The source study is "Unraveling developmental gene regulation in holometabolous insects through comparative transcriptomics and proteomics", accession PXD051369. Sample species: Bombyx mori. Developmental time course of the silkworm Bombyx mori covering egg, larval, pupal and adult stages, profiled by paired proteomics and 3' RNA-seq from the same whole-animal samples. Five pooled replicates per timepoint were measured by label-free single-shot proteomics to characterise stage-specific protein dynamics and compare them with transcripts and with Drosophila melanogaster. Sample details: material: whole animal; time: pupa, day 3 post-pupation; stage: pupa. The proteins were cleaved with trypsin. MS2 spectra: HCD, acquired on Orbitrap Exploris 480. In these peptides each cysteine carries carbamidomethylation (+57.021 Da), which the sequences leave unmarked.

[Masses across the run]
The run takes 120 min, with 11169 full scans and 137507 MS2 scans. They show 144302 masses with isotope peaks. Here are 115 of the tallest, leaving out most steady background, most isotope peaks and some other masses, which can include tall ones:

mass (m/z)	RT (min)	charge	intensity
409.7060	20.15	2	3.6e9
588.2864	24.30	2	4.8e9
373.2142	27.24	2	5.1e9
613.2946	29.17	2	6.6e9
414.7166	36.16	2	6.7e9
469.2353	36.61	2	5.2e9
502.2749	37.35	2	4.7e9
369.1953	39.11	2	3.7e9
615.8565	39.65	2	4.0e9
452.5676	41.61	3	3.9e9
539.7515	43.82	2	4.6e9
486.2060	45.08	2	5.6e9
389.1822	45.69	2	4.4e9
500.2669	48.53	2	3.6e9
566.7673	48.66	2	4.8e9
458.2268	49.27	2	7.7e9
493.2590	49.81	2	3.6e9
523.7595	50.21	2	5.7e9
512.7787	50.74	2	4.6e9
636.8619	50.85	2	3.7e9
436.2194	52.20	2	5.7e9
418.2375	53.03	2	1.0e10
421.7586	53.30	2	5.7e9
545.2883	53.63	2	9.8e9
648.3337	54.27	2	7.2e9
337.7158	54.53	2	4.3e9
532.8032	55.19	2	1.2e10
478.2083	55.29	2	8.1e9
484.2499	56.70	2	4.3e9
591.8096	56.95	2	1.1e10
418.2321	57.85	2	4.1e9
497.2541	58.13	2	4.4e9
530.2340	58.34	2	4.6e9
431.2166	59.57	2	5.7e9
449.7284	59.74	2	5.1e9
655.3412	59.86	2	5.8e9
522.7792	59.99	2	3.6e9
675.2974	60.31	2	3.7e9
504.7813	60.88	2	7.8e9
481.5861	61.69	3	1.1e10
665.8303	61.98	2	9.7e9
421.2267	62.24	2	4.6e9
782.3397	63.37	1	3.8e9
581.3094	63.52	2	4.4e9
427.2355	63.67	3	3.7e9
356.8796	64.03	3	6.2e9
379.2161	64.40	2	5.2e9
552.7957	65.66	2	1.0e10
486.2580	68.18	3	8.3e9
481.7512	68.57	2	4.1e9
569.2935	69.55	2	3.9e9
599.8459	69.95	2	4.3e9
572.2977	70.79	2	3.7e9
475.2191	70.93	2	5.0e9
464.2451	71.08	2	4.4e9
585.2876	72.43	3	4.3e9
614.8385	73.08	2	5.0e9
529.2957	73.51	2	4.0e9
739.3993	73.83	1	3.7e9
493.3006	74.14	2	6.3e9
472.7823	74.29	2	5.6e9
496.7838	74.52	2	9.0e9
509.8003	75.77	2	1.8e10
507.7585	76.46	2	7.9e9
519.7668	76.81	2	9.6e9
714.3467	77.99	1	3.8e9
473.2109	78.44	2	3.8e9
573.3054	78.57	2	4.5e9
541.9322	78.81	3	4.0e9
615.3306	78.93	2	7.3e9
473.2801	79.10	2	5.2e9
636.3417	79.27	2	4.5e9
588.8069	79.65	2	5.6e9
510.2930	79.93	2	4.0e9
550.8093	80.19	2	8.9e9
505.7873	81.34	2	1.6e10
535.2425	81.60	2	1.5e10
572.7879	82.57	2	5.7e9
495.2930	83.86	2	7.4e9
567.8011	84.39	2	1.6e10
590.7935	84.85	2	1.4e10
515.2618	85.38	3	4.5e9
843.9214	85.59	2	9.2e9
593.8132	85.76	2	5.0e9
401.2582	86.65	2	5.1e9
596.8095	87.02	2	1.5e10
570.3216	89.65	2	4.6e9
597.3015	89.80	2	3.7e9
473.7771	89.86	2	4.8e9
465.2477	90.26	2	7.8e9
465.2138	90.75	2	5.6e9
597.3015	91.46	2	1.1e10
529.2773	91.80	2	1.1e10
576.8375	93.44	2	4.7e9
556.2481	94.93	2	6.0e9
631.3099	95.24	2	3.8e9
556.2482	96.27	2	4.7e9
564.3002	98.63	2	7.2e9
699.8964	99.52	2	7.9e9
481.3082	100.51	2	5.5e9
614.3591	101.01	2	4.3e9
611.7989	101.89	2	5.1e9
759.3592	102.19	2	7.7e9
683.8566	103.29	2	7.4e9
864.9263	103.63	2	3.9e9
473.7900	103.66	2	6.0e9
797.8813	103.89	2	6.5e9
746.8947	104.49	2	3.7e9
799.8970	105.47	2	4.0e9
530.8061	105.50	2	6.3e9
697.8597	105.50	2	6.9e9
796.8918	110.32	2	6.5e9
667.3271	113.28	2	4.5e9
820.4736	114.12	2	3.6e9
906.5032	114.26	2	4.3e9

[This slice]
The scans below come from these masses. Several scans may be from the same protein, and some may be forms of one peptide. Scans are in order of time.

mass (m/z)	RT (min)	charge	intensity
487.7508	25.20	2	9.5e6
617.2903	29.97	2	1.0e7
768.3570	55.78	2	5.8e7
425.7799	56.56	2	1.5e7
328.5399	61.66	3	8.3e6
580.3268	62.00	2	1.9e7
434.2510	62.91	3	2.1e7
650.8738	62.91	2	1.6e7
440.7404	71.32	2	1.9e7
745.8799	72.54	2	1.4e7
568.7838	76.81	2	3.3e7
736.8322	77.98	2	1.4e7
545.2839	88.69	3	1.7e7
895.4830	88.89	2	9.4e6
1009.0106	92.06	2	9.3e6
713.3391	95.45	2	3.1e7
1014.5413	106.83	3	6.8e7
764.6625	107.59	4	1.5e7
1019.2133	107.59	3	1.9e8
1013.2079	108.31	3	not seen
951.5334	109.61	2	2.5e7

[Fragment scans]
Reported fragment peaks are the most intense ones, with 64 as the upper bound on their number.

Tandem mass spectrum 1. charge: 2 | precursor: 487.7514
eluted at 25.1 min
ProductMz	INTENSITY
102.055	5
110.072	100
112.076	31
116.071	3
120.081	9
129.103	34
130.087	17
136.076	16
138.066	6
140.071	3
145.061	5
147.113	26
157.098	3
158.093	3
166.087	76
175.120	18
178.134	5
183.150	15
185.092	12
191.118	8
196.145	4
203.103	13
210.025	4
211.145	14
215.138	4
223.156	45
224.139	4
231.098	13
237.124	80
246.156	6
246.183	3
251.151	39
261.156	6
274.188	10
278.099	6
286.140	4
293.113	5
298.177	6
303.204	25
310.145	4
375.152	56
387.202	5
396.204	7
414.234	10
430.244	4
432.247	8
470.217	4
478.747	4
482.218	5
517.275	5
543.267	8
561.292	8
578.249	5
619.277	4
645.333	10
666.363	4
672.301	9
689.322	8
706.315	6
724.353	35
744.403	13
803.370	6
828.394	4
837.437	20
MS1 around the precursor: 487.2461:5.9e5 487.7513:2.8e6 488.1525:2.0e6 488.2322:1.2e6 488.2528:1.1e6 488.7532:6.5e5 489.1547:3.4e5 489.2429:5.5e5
Peptide call: TEVQQDVR (strong)
From: Signal recognition particle 9 kDa protein (SRP9, Q0N2S0)
Peaks accounted for: imm E 102.055, y1-NH3 158.093, y1 175.120, a2 203.103, b2 231.098, y2 274.188, precursor-H2O++ 478.747, y4 517.275, y5 645.333, y6 744.403

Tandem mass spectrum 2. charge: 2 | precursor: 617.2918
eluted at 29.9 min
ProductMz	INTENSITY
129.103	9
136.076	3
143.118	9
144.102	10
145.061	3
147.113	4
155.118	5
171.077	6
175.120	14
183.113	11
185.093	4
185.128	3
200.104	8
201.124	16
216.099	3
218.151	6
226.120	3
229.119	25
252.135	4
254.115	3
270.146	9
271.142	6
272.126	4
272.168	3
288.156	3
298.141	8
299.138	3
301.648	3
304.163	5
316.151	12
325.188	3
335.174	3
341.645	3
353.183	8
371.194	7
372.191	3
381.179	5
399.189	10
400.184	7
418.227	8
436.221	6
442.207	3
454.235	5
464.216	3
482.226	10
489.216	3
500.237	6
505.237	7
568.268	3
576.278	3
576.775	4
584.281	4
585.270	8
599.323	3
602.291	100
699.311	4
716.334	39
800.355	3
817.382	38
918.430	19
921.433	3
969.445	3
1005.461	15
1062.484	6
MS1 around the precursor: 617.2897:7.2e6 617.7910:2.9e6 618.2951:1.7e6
Peptide call: no reliable match

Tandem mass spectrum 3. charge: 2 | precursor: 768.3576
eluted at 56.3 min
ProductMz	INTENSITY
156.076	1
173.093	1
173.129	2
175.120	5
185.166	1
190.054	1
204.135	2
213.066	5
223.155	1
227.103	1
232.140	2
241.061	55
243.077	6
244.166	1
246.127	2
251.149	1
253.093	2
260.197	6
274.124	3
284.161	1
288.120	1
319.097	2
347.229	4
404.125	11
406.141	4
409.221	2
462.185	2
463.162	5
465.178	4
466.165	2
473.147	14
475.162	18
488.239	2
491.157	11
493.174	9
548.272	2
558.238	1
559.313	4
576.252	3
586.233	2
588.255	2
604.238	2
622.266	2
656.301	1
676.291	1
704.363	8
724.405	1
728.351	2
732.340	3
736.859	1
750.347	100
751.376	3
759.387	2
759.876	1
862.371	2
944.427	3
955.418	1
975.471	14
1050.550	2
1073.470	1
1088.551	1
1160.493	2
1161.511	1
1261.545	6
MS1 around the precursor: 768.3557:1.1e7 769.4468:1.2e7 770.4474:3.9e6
Peptide call: TADCLPCQSALSGR (strong)
From: Netrin receptor UNC5 (A0A8R2AJZ0)
Peaks accounted for: b2 173.093, y1 175.120, y2 232.140, b3 288.120, y9++ 488.239, y9 975.471, y10 1088.551

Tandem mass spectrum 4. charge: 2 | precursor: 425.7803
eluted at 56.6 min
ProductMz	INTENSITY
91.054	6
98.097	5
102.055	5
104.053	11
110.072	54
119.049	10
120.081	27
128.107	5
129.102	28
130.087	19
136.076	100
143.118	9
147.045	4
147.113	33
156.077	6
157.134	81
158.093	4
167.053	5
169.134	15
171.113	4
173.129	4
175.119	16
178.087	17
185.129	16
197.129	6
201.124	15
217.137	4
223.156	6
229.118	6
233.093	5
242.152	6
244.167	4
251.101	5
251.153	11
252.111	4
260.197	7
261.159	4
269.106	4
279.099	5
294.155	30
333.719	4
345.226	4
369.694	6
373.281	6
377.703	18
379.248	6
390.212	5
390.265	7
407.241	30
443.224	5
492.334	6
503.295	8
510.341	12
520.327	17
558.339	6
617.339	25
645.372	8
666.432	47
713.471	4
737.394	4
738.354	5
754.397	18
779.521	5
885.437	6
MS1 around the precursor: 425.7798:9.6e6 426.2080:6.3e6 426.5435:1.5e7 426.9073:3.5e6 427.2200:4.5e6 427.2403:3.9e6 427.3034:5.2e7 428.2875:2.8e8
Peptide call: ALGVHLLK (very strong)
From: Putative cuticle protein (BmorCPH11, C0H6G7)
Peaks accounted for: imm H 110.072, y1-H2O 129.102, y1-NH3 130.087, y1 147.113, a2 157.134, b2 185.129, b3 242.152, y2 260.197, internal-GVH 294.155, y6++ 333.719, y3 373.281, y7++ 390.265, internal-LGVH 407.241, y4-H2O 492.334, y4 510.341, y6 666.432, y7 779.521
Likely also present: YDLMHNINTR, charge 3, m/z 426.21; its peaks: y1 175.119, b2 279.099, y3 390.212, y4 503.295, y5 617.339, y6 754.397, y7 885.437

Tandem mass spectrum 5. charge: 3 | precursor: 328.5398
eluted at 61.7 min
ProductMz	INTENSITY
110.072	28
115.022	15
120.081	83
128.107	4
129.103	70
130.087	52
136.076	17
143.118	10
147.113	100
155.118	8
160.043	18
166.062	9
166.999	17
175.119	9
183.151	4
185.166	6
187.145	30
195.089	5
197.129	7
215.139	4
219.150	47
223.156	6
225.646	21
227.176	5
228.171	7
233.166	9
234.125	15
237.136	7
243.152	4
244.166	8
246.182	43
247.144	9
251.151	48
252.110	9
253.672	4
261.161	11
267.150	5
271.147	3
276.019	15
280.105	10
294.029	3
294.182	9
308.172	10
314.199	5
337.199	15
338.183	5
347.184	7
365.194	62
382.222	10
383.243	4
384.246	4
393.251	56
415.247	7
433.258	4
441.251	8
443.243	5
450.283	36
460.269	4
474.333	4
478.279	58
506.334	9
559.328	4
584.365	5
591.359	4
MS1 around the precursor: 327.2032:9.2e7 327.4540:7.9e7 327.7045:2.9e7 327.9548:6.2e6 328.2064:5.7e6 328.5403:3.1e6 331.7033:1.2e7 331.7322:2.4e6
Peptide call: LHGGIIFVK (very strong)
From: Luciferin 4-monooxygenase (A0A8R2R4D2)
Peaks accounted for: imm H 110.072, imm F 120.081, y1-H2O 129.103, y1-NH3 130.087, y1 147.113, internal-HG 195.089, y3++ 197.129, internal-FV-CO 219.150, a2 223.156, internal-II 227.176, y2-H2O 228.171, internal-IF-CO 233.166, y2 246.182, internal-FV 247.144, b2 251.151, internal-HGG 252.110, y4++ 253.672, internal-IF 261.161, b3 308.172, a4 337.199, b4-H2O 347.184, b4 365.194, y3 393.251, a5 450.283, b5-H2O 460.269, b5 478.279, y4 506.334, b6 591.359

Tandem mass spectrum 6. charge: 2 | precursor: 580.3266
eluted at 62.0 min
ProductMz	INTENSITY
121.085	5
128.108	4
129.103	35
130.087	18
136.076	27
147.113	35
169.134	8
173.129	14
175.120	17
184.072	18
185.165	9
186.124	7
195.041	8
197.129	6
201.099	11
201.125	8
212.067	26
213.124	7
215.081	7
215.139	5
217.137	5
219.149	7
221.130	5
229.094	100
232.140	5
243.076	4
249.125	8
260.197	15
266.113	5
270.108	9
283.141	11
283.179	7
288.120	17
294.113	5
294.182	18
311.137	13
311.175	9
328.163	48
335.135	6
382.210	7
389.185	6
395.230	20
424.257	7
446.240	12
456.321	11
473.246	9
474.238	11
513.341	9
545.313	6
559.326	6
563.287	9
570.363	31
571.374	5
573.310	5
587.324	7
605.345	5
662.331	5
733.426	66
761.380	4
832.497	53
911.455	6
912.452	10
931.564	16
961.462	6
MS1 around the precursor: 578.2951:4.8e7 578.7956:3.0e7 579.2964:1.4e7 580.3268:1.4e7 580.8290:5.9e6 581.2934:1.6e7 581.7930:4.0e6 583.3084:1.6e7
Peptide call: NNVVYGGPVLK (very strong)
From: Luciferin 4-monooxygenase (A0A8R2R4D2)
Peaks accounted for: y1-H2O 129.103, y1-NH3 130.087, imm Y 136.076, y1 147.113, internal-PV-CO 169.134, internal-PV 197.129, a2 201.099, b2-NH3 212.067, b2 229.094, y2 260.197, b3-NH3 311.137, internal-GGPV 311.175, b3 328.163, y4 456.321, y5 513.341, y6 570.363, y7 733.426, y8 832.497, y9 931.564

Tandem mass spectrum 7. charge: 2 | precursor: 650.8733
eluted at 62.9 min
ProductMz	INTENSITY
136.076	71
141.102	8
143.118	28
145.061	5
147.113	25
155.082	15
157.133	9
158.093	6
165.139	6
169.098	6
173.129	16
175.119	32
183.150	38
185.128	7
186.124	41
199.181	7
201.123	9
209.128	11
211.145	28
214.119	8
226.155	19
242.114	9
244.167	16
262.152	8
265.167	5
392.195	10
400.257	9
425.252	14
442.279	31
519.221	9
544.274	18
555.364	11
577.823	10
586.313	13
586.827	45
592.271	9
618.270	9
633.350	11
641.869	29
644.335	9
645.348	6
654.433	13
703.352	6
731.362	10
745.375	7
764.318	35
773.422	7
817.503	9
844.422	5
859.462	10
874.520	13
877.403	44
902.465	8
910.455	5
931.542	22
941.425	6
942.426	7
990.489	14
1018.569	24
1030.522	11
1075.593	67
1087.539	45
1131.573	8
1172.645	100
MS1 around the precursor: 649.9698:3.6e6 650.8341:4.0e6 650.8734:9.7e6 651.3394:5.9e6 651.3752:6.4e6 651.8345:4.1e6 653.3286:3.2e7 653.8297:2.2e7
Peptide call: KPGSGGYVLPGLR (very strong)
From: Luciferin 4-monooxygenase (A0A8R2R4D2)
Peaks accounted for: imm Y 136.076, internal-GS 145.061, internal-PG 155.082, y1-NH3 158.093, y1 175.119, internal-LP-CO 183.150, b2-NH3 209.128, internal-LP 211.145, b2 226.155, internal-PGS 242.114, b3-H2O 265.167, y4-NH3 425.252, y4 442.279, internal-PGSGGY 519.221, y5 555.364, y12-H2O++ 577.823, y12++ 586.827, precursor-H2O++ 641.869, y6 654.433, y7 817.503, y8 874.520, y9 931.542, y10 1018.569, y11 1075.593, y12 1172.645

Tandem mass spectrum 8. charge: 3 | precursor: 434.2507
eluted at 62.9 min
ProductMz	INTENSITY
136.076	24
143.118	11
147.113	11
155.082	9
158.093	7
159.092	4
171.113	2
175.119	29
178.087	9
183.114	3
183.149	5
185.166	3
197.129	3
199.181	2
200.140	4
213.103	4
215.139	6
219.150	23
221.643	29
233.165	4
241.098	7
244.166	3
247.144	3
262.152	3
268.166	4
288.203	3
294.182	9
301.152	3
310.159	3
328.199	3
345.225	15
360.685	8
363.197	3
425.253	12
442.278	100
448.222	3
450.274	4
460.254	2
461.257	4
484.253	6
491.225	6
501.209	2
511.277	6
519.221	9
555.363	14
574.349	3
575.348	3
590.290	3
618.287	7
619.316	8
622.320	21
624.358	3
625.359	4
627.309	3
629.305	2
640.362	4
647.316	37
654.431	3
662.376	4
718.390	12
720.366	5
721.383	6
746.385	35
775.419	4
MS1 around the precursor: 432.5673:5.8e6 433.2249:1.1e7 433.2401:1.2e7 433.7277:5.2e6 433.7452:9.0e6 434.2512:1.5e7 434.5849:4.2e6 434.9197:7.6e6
Same neutral mass as scan 7, at another charge and at about the same time. Shared peaks include that scan's y1, y4, y5 and y6.
Peptide call: KPGSGGYVLPGLR (very strong)
From: Luciferin 4-monooxygenase (A0A8R2R4D2)
Peaks accounted for: imm Y 136.076, internal-GL-CO 143.118, internal-PG 155.082, y1-NH3 158.093, internal-GL 171.113, y1 175.119, y4++ 221.643, internal-LPG 268.166, y2 288.203, y3-NH3 328.199, y3 345.225, y4-NH3 425.253, y4 442.278, b6 484.253, internal-PGSGGY 519.221, y5 555.363, b7-H2O 629.305, b7 647.316, y6 654.431, a8 718.390, b8 746.385

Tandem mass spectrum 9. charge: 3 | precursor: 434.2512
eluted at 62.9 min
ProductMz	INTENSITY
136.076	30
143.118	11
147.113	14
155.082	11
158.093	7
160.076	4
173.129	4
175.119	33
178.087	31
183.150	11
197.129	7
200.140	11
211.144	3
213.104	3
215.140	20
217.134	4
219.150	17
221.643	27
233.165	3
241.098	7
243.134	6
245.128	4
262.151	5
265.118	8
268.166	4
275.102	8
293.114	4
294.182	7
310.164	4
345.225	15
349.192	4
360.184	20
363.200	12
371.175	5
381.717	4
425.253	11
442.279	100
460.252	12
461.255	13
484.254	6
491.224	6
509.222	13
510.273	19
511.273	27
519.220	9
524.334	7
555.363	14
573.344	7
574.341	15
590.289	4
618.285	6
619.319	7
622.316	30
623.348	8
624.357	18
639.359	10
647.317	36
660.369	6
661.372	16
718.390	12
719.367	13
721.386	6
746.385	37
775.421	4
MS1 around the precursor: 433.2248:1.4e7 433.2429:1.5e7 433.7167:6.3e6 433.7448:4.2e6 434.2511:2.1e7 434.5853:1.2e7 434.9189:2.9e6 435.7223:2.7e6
The same neutral mass as scan 7, in a different charge state and at about the same time. Shared peaks include that scan's y1, y4 and y5.
Peptide call: KPGSGGYVLPGLR (very strong)
From: Luciferin 4-monooxygenase (A0A8R2R4D2)
Peaks accounted for: imm Y 136.076, y1-NH3 158.093, y1 175.119, y4++ 221.643, internal-LPG 268.166, y3 345.225, y4-NH3 425.253, y4 442.279, b6 484.254, internal-PGSGGY 519.220, y5 555.363, a7 619.319, b7 647.317, a8 718.390, b8 746.385

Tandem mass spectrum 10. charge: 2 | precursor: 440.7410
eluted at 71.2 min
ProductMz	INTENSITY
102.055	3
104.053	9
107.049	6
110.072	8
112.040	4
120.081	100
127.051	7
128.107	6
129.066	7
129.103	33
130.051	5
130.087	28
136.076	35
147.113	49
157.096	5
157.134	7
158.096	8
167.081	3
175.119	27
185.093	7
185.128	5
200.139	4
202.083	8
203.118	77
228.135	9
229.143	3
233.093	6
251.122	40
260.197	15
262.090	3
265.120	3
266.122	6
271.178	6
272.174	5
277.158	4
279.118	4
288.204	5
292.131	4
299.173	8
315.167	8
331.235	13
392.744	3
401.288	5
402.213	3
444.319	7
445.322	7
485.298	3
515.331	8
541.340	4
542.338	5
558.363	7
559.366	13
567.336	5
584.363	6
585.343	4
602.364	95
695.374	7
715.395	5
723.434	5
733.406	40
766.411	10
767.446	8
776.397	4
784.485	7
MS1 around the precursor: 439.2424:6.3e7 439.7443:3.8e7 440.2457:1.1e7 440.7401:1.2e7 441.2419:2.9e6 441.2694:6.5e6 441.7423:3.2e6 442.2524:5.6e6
Peptide call: FMSNLLR (moderate) or FMSNIIR (very weak)
From: Signal recognition particle 9 kDa protein (SRP9, Q0N2S0)
Peaks accounted for under the best match: imm M 104.053, imm F 120.081, y1 175.119, internal-NL-CO 200.139, internal-SN 202.083, internal-NL 228.135, a2 251.122, y2-NH3 271.178, b2 279.118, y2 288.204, internal-SNL 315.167, y3 401.288, y4 515.331, y5-NH3 585.343, y5 602.364, y6-H2O 715.395, y6 733.406

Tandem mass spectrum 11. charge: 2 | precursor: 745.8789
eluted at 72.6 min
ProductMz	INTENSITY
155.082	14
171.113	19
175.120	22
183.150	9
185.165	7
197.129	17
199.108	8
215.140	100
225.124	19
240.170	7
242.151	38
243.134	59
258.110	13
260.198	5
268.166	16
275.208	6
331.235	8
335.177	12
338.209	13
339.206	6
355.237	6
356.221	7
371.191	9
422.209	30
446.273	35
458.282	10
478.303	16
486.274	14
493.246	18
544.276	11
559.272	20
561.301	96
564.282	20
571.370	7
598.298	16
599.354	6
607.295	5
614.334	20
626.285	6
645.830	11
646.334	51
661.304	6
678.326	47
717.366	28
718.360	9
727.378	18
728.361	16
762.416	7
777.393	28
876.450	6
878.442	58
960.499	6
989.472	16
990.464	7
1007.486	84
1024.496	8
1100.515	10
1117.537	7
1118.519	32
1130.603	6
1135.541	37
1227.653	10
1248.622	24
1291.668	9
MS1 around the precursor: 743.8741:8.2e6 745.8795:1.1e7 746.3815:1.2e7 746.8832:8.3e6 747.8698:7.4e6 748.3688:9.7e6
Peptide call: EILQETVNAASGMK (very strong)
From: Luciferin 4-monooxygenase (A0A8R2R4D2)
Peaks accounted for: a2 215.140, b2-H2O 225.124, internal-LQ 242.151, b2 243.134, internal-QE 258.110, y3 335.177, b3-H2O 338.209, internal-ILQ 355.237, b3 356.221, internal-LQE 371.191, y4 422.209, y5 493.246, y11-H2O++ 559.272, y6 564.282, y7-NH3 661.304, y7 678.326, y8 777.393, y9 878.442, y10-H2O 989.472, y10-NH3 990.464, y10 1007.486, y11-H2O 1117.537, y11-NH3 1118.519, y11 1135.541, y12 1248.622

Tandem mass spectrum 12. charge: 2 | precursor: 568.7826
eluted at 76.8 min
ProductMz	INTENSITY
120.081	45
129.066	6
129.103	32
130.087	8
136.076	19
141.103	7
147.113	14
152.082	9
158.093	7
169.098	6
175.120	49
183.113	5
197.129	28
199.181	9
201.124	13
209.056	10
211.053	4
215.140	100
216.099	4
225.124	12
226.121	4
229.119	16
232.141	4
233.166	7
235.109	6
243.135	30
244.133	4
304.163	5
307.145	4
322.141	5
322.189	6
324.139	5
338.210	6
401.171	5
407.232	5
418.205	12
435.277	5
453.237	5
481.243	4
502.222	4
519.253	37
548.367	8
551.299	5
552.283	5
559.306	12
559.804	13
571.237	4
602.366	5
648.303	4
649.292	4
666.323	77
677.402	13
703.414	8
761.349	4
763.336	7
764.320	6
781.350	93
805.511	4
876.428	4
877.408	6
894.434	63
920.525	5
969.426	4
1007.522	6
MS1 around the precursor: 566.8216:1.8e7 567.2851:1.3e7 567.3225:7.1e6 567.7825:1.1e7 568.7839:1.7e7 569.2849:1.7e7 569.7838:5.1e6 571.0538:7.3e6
Peptide call: ELLDFTNER (very strong)
From: Luciferin 4-monooxygenase (A0A8R2R4D2)
Peaks accounted for: imm F 120.081, y1-NH3 158.093, y1 175.120, internal-LD-CO 201.124, a2 215.140, internal-TN 216.099, b2-H2O 225.124, internal-LD 229.119, b2 243.135, y2 304.163, b3-H2O 338.210, y3 418.205, b4-H2O 453.237, y4-NH3 502.222, y4 519.253, y5-NH3 649.292, y5 666.323, y6-H2O 763.336, y6-NH3 764.320, y6 781.350, y7-H2O 876.428, y7-NH3 877.408, y7 894.434, y8 1007.522

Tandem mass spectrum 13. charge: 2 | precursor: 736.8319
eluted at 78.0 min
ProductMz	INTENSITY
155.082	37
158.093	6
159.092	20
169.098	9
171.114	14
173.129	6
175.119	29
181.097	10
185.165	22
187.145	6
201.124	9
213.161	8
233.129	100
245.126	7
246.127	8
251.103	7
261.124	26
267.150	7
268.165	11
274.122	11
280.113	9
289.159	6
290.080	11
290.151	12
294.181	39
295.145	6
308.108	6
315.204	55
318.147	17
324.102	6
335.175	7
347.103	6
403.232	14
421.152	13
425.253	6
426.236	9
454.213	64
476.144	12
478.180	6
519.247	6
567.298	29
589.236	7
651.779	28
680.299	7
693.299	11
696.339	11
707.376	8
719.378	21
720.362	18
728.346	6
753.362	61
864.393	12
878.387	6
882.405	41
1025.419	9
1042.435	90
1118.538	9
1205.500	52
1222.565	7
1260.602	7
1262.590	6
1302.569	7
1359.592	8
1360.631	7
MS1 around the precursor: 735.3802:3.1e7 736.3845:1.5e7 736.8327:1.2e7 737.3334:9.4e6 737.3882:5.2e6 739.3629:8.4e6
Peptide call: LGPYCEGEICFK (very strong)
From: Luciferin 4-monooxygenase (A0A8R2R4D2)
Peaks accounted for: internal-GP 155.082, b2 171.114, internal-PY-CO 233.129, internal-IC-CO 246.127, internal-PY 261.124, b3 268.165, internal-IC 274.122, internal-CF-CO 280.113, internal-CE 290.080, y2 294.181, internal-CF 308.108, internal-GPY 318.147, internal-YC 324.102, internal-CEG 347.103, internal-PYC 421.152, y3 454.213, internal-CEGE 476.144, internal-GPYC 478.180, y4 567.298, y10++ 651.779, y11++ 680.299, y5 696.339, y6 753.362, y7-H2O 864.393, y7 882.405, y8-NH3 1025.419, y8 1042.435, y9 1205.500, y10 1302.569, y11 1359.592

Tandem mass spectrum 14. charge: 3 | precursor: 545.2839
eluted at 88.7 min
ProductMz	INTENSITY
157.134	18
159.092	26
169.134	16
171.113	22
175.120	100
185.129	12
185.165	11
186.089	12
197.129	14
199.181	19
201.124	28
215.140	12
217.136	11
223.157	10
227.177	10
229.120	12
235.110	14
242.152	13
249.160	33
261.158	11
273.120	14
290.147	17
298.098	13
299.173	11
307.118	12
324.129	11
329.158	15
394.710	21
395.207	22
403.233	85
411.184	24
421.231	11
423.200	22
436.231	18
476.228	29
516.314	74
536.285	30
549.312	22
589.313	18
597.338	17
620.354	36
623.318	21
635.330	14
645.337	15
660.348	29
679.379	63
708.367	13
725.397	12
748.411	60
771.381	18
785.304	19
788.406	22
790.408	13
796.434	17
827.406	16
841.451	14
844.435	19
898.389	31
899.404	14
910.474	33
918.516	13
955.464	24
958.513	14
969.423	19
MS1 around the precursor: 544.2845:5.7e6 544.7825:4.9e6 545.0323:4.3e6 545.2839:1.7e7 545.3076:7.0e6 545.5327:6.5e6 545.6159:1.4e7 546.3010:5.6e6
Peptide call: VDAHLSFGQYIIDR (very strong)
From: Luciferin 4-monooxygenase (A0A8R2R4D2)
Peaks accounted for: y1 175.120, y2-NH3 273.120, y2 290.147, internal-DAH 324.129, a4 395.207, y3 403.233, b4 423.200, y4 516.314, b5 536.285, b6 623.318, y5 679.379, y6-NH3 790.408, b8 827.406, b9 955.464

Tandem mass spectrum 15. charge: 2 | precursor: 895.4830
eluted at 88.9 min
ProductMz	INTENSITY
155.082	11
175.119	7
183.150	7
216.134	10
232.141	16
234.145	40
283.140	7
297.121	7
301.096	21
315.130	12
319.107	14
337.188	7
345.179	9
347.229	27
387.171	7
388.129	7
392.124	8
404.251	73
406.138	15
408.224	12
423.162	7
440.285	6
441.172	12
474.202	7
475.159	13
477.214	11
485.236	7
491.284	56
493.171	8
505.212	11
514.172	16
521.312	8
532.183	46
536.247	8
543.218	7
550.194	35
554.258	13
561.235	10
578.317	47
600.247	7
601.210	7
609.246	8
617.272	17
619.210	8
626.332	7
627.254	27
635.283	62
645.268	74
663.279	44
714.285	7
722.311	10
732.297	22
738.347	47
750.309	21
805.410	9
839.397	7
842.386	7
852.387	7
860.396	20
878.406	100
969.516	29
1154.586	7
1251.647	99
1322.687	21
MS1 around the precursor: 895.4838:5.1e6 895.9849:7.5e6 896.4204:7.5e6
Peptide call: GPLSLAPGQPANVLGADGR (strong)
From: Putative cuticle protein (BmorCPH11, C0H6G7)
Peaks accounted for: b2 155.082, y1 175.119, y2 232.141, b4-H2O 337.188, b6-H2O 521.312, y13++ 626.332, y10 969.516, y12 1154.586, y13 1251.647, y14 1322.687

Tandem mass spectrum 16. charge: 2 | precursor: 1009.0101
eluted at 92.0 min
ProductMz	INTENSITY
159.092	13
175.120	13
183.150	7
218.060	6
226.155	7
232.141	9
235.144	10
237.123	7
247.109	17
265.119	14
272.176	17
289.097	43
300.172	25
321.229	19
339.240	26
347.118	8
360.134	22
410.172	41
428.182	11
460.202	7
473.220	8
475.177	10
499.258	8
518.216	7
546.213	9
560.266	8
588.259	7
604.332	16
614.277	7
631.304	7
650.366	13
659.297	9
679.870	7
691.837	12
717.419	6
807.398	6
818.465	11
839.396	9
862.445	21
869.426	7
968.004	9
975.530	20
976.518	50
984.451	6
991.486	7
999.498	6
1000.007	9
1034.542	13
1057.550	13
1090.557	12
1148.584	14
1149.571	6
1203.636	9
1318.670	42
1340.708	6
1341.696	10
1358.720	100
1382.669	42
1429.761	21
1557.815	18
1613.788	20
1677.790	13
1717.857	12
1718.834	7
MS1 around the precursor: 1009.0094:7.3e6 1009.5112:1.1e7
Peptide call: IWCGAAPLNSETINETLK (very strong)
From: Luciferin 4-monooxygenase (A0A8R2R4D2)
Peaks accounted for: imm W 159.092, a2 272.176, internal-CGA 289.097, b2 300.172, internal-CGAA 360.134, b3 460.202, internal-WCGA 475.177, a5 560.266, b5 588.259, y5 604.332, a6 631.304, b6 659.297, y12++ 679.870, y6 717.419, y7 818.465, b8 869.426, precursor-H2O++ 1000.007, y9 1034.542, y10 1148.584, y12-H2O 1340.708, y12-NH3 1341.696, y12 1358.720, y13 1429.761, y15 1557.815, y16 1717.857

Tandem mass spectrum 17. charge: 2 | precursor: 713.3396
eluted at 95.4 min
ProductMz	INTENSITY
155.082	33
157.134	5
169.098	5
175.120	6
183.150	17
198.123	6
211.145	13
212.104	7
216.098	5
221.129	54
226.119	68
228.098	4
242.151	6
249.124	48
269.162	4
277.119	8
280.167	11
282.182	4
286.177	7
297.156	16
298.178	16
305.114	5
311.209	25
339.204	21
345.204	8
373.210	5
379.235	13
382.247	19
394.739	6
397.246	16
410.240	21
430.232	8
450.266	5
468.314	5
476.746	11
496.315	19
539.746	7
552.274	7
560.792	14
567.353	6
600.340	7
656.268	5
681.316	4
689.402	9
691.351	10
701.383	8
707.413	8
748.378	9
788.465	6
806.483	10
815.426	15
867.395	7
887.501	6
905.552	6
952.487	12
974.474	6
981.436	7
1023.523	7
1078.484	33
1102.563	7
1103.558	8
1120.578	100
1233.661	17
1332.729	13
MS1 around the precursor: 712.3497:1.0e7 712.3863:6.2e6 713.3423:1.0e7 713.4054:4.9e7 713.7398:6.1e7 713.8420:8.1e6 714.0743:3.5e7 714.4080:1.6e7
Peptide call: TFVPNWEEFEK (very strong)
From: Signal recognition particle 9 kDa protein (SRP9, Q0N2S0)
Peaks accounted for: a2 221.129, b2 249.124, y8++ 539.746, y4 552.274, y5 681.316, y6 867.395, y7 981.436, y8 1078.484

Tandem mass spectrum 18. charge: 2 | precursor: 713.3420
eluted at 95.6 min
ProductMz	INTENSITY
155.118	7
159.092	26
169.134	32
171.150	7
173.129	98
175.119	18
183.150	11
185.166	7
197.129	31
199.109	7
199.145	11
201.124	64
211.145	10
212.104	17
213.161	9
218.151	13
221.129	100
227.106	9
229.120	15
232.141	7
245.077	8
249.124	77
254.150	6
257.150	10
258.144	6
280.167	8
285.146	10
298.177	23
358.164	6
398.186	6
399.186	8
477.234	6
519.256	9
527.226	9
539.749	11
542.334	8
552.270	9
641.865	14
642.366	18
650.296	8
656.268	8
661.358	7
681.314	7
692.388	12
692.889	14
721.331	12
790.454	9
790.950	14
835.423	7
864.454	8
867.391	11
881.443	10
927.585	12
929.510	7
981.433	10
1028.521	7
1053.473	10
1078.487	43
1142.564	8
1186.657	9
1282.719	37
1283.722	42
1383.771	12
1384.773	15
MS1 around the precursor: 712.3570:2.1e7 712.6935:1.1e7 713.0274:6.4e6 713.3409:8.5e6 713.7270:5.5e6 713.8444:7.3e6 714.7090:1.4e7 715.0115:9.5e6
Same precursor as scan 17 and at about the same time. Recurring here: that scan's b2, y4, y5, y6, y7, y8 and y8++.
Peptide call: TFVPNWEEFEK (very strong)
From: Signal recognition particle 9 kDa protein (SRP9, Q0N2S0)
Peaks accounted for: imm W 159.092, a2 221.129, b2 249.124, y2-H2O 258.144, internal-PNW 398.186, internal-PNWE 527.226, y8++ 539.749, y4 552.270, internal-PNWEE 656.268, y5 681.314, y6 867.391, y7 981.433, y8 1078.487

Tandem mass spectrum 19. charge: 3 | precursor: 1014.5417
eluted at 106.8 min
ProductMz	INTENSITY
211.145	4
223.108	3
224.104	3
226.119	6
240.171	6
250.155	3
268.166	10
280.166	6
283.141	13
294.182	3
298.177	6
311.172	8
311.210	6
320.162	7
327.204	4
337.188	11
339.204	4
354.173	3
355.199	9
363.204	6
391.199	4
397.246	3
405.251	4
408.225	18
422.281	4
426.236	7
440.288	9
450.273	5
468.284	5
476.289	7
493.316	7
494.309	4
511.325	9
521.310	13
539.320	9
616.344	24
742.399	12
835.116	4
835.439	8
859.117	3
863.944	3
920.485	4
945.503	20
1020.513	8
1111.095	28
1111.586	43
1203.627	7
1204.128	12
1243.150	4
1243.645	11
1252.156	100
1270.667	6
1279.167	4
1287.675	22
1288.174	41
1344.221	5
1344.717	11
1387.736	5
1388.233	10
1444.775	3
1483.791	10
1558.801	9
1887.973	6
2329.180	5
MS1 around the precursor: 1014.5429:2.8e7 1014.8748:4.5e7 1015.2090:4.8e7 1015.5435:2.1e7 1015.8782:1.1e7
Peptide call: GPLSLAPGQPANVLGADGRPLDTLDVNLDR (strong)
From: a variant or close relative of Putative cuticle protein (BmorCPH11, C0H6G7)
Peaks accounted for: internal-PL 211.145, internal-QP 226.119, a3 240.171, b3-H2O 250.155, b3 268.166, internal-PLS-H2O 280.166, internal-PGQ 283.141, internal-PLS 298.177, a4 327.204, b4-H2O 337.188, internal-LAPG 339.204, b4 355.199, a5 440.288, b5-H2O 450.273, b5 468.284, a6 511.325, b6-H2O 521.310, b6 539.320, y5 616.344, y13++ 742.399, y15++ 835.439, y16++ 863.944, y17++ 920.485, y8 945.503, y21++ 1111.095, y23++ 1203.627, y23++ isotope 1204.128, y24-H2O++ 1243.150, y24-NH3++ 1243.645, y24++ 1252.156, y11 1270.667, y25-NH3++ 1279.167, y25++ 1287.675, y25++ isotope 1288.174, y26++ 1344.221, y26++ isotope 1344.717, y27++ 1387.736, y27++ isotope 1388.233, y13 1483.791

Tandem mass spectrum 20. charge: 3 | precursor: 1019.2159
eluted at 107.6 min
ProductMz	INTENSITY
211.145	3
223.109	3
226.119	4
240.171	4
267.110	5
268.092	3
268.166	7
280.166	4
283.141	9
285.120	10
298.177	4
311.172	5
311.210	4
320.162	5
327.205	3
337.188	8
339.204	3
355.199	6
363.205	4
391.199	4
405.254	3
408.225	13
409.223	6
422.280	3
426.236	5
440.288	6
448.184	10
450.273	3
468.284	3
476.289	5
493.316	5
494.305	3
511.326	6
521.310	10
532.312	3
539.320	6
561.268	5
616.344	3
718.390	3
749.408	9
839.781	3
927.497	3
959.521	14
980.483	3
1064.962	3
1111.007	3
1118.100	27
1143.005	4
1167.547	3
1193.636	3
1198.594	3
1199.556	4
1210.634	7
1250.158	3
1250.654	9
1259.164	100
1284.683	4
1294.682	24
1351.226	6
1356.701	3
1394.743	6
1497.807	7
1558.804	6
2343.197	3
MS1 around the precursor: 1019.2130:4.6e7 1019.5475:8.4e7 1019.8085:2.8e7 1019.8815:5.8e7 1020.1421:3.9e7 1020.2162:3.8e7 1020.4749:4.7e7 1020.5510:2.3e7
Peptide call: GPLSLAPGQPANVLGADGRPLDTLEVNLDR (strong)
From: Putative cuticle protein (BmorCPH11, C0H6G7)
Peaks accounted for: internal-PL 211.145, internal-QP 226.119, a3 240.171, b3 268.166, internal-PLS-H2O 280.166, internal-PGQ 283.141, internal-PLS 298.177, a4 327.205, b4-H2O 337.188, internal-LAPG 339.204, b4 355.199, a5 440.288, b5-H2O 450.273, b5 468.284, a6 511.326, b6-H2O 521.310, b6 539.320, y5 616.344, y13++ 749.408, y17++ 927.497, y8 959.521, y21++ 1118.100, y23++ 1210.634, y24-H2O++ 1250.158, y24-NH3++ 1250.654, y24++ 1259.164, y11 1284.683, y25++ 1294.682, y26++ 1351.226, y27++ 1394.743, y13 1497.807
Likely also present: M[Oxidation]NCMEYAYQLWLQGSK, charge 2, m/z 1019.44; its peaks: y5 532.312, y6 718.390, y10 1193.636, y11 1356.701

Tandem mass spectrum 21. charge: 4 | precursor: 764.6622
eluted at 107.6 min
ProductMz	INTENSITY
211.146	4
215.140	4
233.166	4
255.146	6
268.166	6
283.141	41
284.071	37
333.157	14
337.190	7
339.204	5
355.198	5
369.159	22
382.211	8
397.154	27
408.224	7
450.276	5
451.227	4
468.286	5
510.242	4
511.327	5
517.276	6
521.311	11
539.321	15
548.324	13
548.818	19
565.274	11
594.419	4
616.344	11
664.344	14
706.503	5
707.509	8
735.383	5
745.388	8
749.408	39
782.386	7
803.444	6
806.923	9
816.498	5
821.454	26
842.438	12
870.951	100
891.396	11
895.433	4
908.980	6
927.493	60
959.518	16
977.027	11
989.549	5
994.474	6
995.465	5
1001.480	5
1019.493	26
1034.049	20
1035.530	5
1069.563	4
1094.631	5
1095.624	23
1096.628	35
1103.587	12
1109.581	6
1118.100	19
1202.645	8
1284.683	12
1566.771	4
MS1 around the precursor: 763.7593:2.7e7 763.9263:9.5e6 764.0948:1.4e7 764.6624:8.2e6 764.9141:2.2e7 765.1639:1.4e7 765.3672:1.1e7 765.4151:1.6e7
Same neutral mass as scan 20, at another charge and at about the same time. Shared peaks include scan 20's b5, b6, y5, y8, y11, y13++, y17++ and y21++.
Peptide call: GPLSLAPGQPANVLGADGRPLDTLEVNLDR (very strong)
From: Putative cuticle protein (BmorCPH11, C0H6G7)
Peaks accounted for: internal-PL 211.146, internal-TL 215.140, b3 268.166, internal-PGQ 283.141, b4-H2O 337.190, internal-LAPG 339.204, b4 355.198, internal-PANV 382.211, b5-H2O 450.276, b5 468.286, a6 511.327, y4 517.276, b6-H2O 521.311, b6 539.321, internal-PGQPAN 565.274, y5 616.344, y6 745.388, y13++ 749.408, b9-H2O 803.444, y14++ 806.923, b9 821.454, y15++ 842.438, y16++ 870.951, y17++ 927.493, y8 959.518, y18++ 977.027, b11 989.549, y19++ 1034.049, y20++ 1069.563, b12 1103.587, y21-NH3++ 1109.581, y21++ 1118.100, b13 1202.645, y11 1284.683

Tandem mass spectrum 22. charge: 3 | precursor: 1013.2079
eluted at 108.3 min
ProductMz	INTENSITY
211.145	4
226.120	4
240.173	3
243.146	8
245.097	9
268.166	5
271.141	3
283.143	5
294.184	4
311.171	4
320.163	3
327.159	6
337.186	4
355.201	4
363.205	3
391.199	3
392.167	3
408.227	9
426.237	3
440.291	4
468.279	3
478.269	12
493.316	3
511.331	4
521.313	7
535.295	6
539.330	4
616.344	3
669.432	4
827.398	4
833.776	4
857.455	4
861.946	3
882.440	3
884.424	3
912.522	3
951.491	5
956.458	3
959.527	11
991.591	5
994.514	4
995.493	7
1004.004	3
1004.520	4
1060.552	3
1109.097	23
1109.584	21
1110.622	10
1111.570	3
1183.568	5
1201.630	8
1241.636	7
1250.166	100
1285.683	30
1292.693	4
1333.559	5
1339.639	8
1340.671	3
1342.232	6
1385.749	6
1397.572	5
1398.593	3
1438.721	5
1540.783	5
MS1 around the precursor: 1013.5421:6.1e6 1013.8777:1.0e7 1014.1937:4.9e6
Peptide call: GPLSLAPGQPANVLGAD[Dehydrated]GRPLDTLEVNLDR (very weak) or GPLSLAPGQPANVLGADGRPLD[Dehydrated]TLEVNLDR (very weak)
From: Putative cuticle protein (BmorCPH11, C0H6G7), if the peptide is right
Peaks accounted for under the best match: internal-PL 211.145, internal-QP 226.120, a3 240.173, b3 268.166, internal-PGQ 283.143, b4-H2O 337.186, b4 355.201, a5 440.291, b5 468.279, a6 511.331, b6-H2O 521.313, b6 539.330, y5 616.344, y16++ 861.946, y8 959.527, y20++ 1060.552, y21++ 1109.097, y23++ 1201.630, y24-NH3++ 1241.636, y24++ 1250.166, y25++ 1285.683, y26++ 1342.232, y27++ 1385.749

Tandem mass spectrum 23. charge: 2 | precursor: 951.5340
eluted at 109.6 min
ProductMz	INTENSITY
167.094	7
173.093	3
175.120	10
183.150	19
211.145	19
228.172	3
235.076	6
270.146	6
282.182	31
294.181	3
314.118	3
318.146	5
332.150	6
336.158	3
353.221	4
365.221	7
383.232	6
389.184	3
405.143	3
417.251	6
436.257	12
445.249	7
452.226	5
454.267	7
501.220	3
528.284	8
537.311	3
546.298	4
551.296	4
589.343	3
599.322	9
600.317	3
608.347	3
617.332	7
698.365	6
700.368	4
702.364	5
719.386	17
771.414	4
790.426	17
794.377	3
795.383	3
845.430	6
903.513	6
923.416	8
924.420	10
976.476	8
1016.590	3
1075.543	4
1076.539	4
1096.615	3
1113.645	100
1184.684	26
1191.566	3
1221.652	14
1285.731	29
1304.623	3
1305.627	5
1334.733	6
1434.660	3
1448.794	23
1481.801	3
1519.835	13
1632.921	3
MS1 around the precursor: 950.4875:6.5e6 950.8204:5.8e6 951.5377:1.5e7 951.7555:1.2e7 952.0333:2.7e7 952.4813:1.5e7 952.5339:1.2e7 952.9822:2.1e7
Peptide call: TAPLAYTAPLIAPLGNYR (very strong)
From: Putative cuticle protein (BmorCPH11, C0H6G7)
Peaks accounted for: b2 173.093, y1 175.120, internal-PL-CO 183.150, internal-PL 211.145, b3 270.146, internal-APL 282.182, internal-AYT-H2O 318.146, internal-AYT 336.158, internal-APLA 353.221, b4-H2O 365.221, b4 383.232, b5-H2O 436.257, internal-PLAY 445.249, y3 452.226, b5 454.267, internal-PLAYT 546.298, b6-H2O 599.322, b6 617.332, b7-H2O 700.368, y6-NH3 702.364, y6 719.386, b8-H2O 771.414, y7 790.426, y8 903.513, y9 1016.590, y10-NH3 1096.615, y10 1113.645, y11 1184.684, y12 1285.731, y13 1448.794, y14 1519.835, y15 1632.921

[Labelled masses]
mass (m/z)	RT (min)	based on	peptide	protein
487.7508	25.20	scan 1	TEVQQDVR	SRP9
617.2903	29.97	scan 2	unknown	-
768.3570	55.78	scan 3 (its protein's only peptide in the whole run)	TADCLPCQSALSGR	Netrin receptor UNC5 (A0A8R2AJZ0) (rests on one peptide)
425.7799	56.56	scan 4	ALGVHLLK	BmorCPH11
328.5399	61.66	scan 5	LHGGIIFVK	Luciferin 4-monooxygenase (A0A8R2R4D2)
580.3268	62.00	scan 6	NNVVYGGPVLK	Luciferin 4-monooxygenase (A0A8R2R4D2)
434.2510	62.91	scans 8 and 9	KPGSGGYVLPGLR	Luciferin 4-monooxygenase (A0A8R2R4D2)
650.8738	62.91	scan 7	KPGSGGYVLPGLR	Luciferin 4-monooxygenase (A0A8R2R4D2)
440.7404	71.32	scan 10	FMSNLLR (I or L uncertain)	SRP9
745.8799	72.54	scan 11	EILQETVNAASGMK	Luciferin 4-monooxygenase (A0A8R2R4D2)
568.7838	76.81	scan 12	ELLDFTNER	Luciferin 4-monooxygenase (A0A8R2R4D2)
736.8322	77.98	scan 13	LGPYCEGEICFK	Luciferin 4-monooxygenase (A0A8R2R4D2)
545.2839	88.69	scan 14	VDAHLSFGQYIIDR	Luciferin 4-monooxygenase (A0A8R2R4D2)
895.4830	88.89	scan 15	GPLSLAPGQPANVLGADGR	BmorCPH11
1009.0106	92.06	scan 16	IWCGAAPLNSETINETLK	Luciferin 4-monooxygenase (A0A8R2R4D2)
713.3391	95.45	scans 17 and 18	TFVPNWEEFEK	SRP9
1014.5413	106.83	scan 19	GPLSLAPGQPANVLGADGRPLDTLDVNLDR	a variant or close relative of BmorCPH11
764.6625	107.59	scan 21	GPLSLAPGQPANVLGADGRPLDTLEVNLDR	BmorCPH11
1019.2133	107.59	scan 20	GPLSLAPGQPANVLGADGRPLDTLEVNLDR	BmorCPH11
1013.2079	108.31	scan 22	GPLSLAPGQPANVLGAD[Dehydrated]GRPLDTLEVNLDR (only a guess)	BmorCPH11, if the peptide is right
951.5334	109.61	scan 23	TAPLAYTAPLIAPLGNYR	BmorCPH11

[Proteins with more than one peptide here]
- Scans 1, 10, 17 and 18: 3 peptides of Signal recognition particle 9 kDa protein (SRP9, Q0N2S0). These scans cover residues 2-12, 53-60 and 65-71 of its 78 residues.
- Scans 4, 15, 19, 20, 21 and 23: 5 peptides of Putative cuticle protein (BmorCPH11, C0H6G7) or of its close relatives. Scan 22 may belong here too.
- Scans 5, 6, 7, 8, 9, 11, 12, 13, 14 and 16: 8 peptides of Luciferin 4-monooxygenase (A0A8R2R4D2). These scans cover residues 4-28, 54-67, 306-323, 356-368, 380-391, 495-503 and 510-518 of its 545 residues.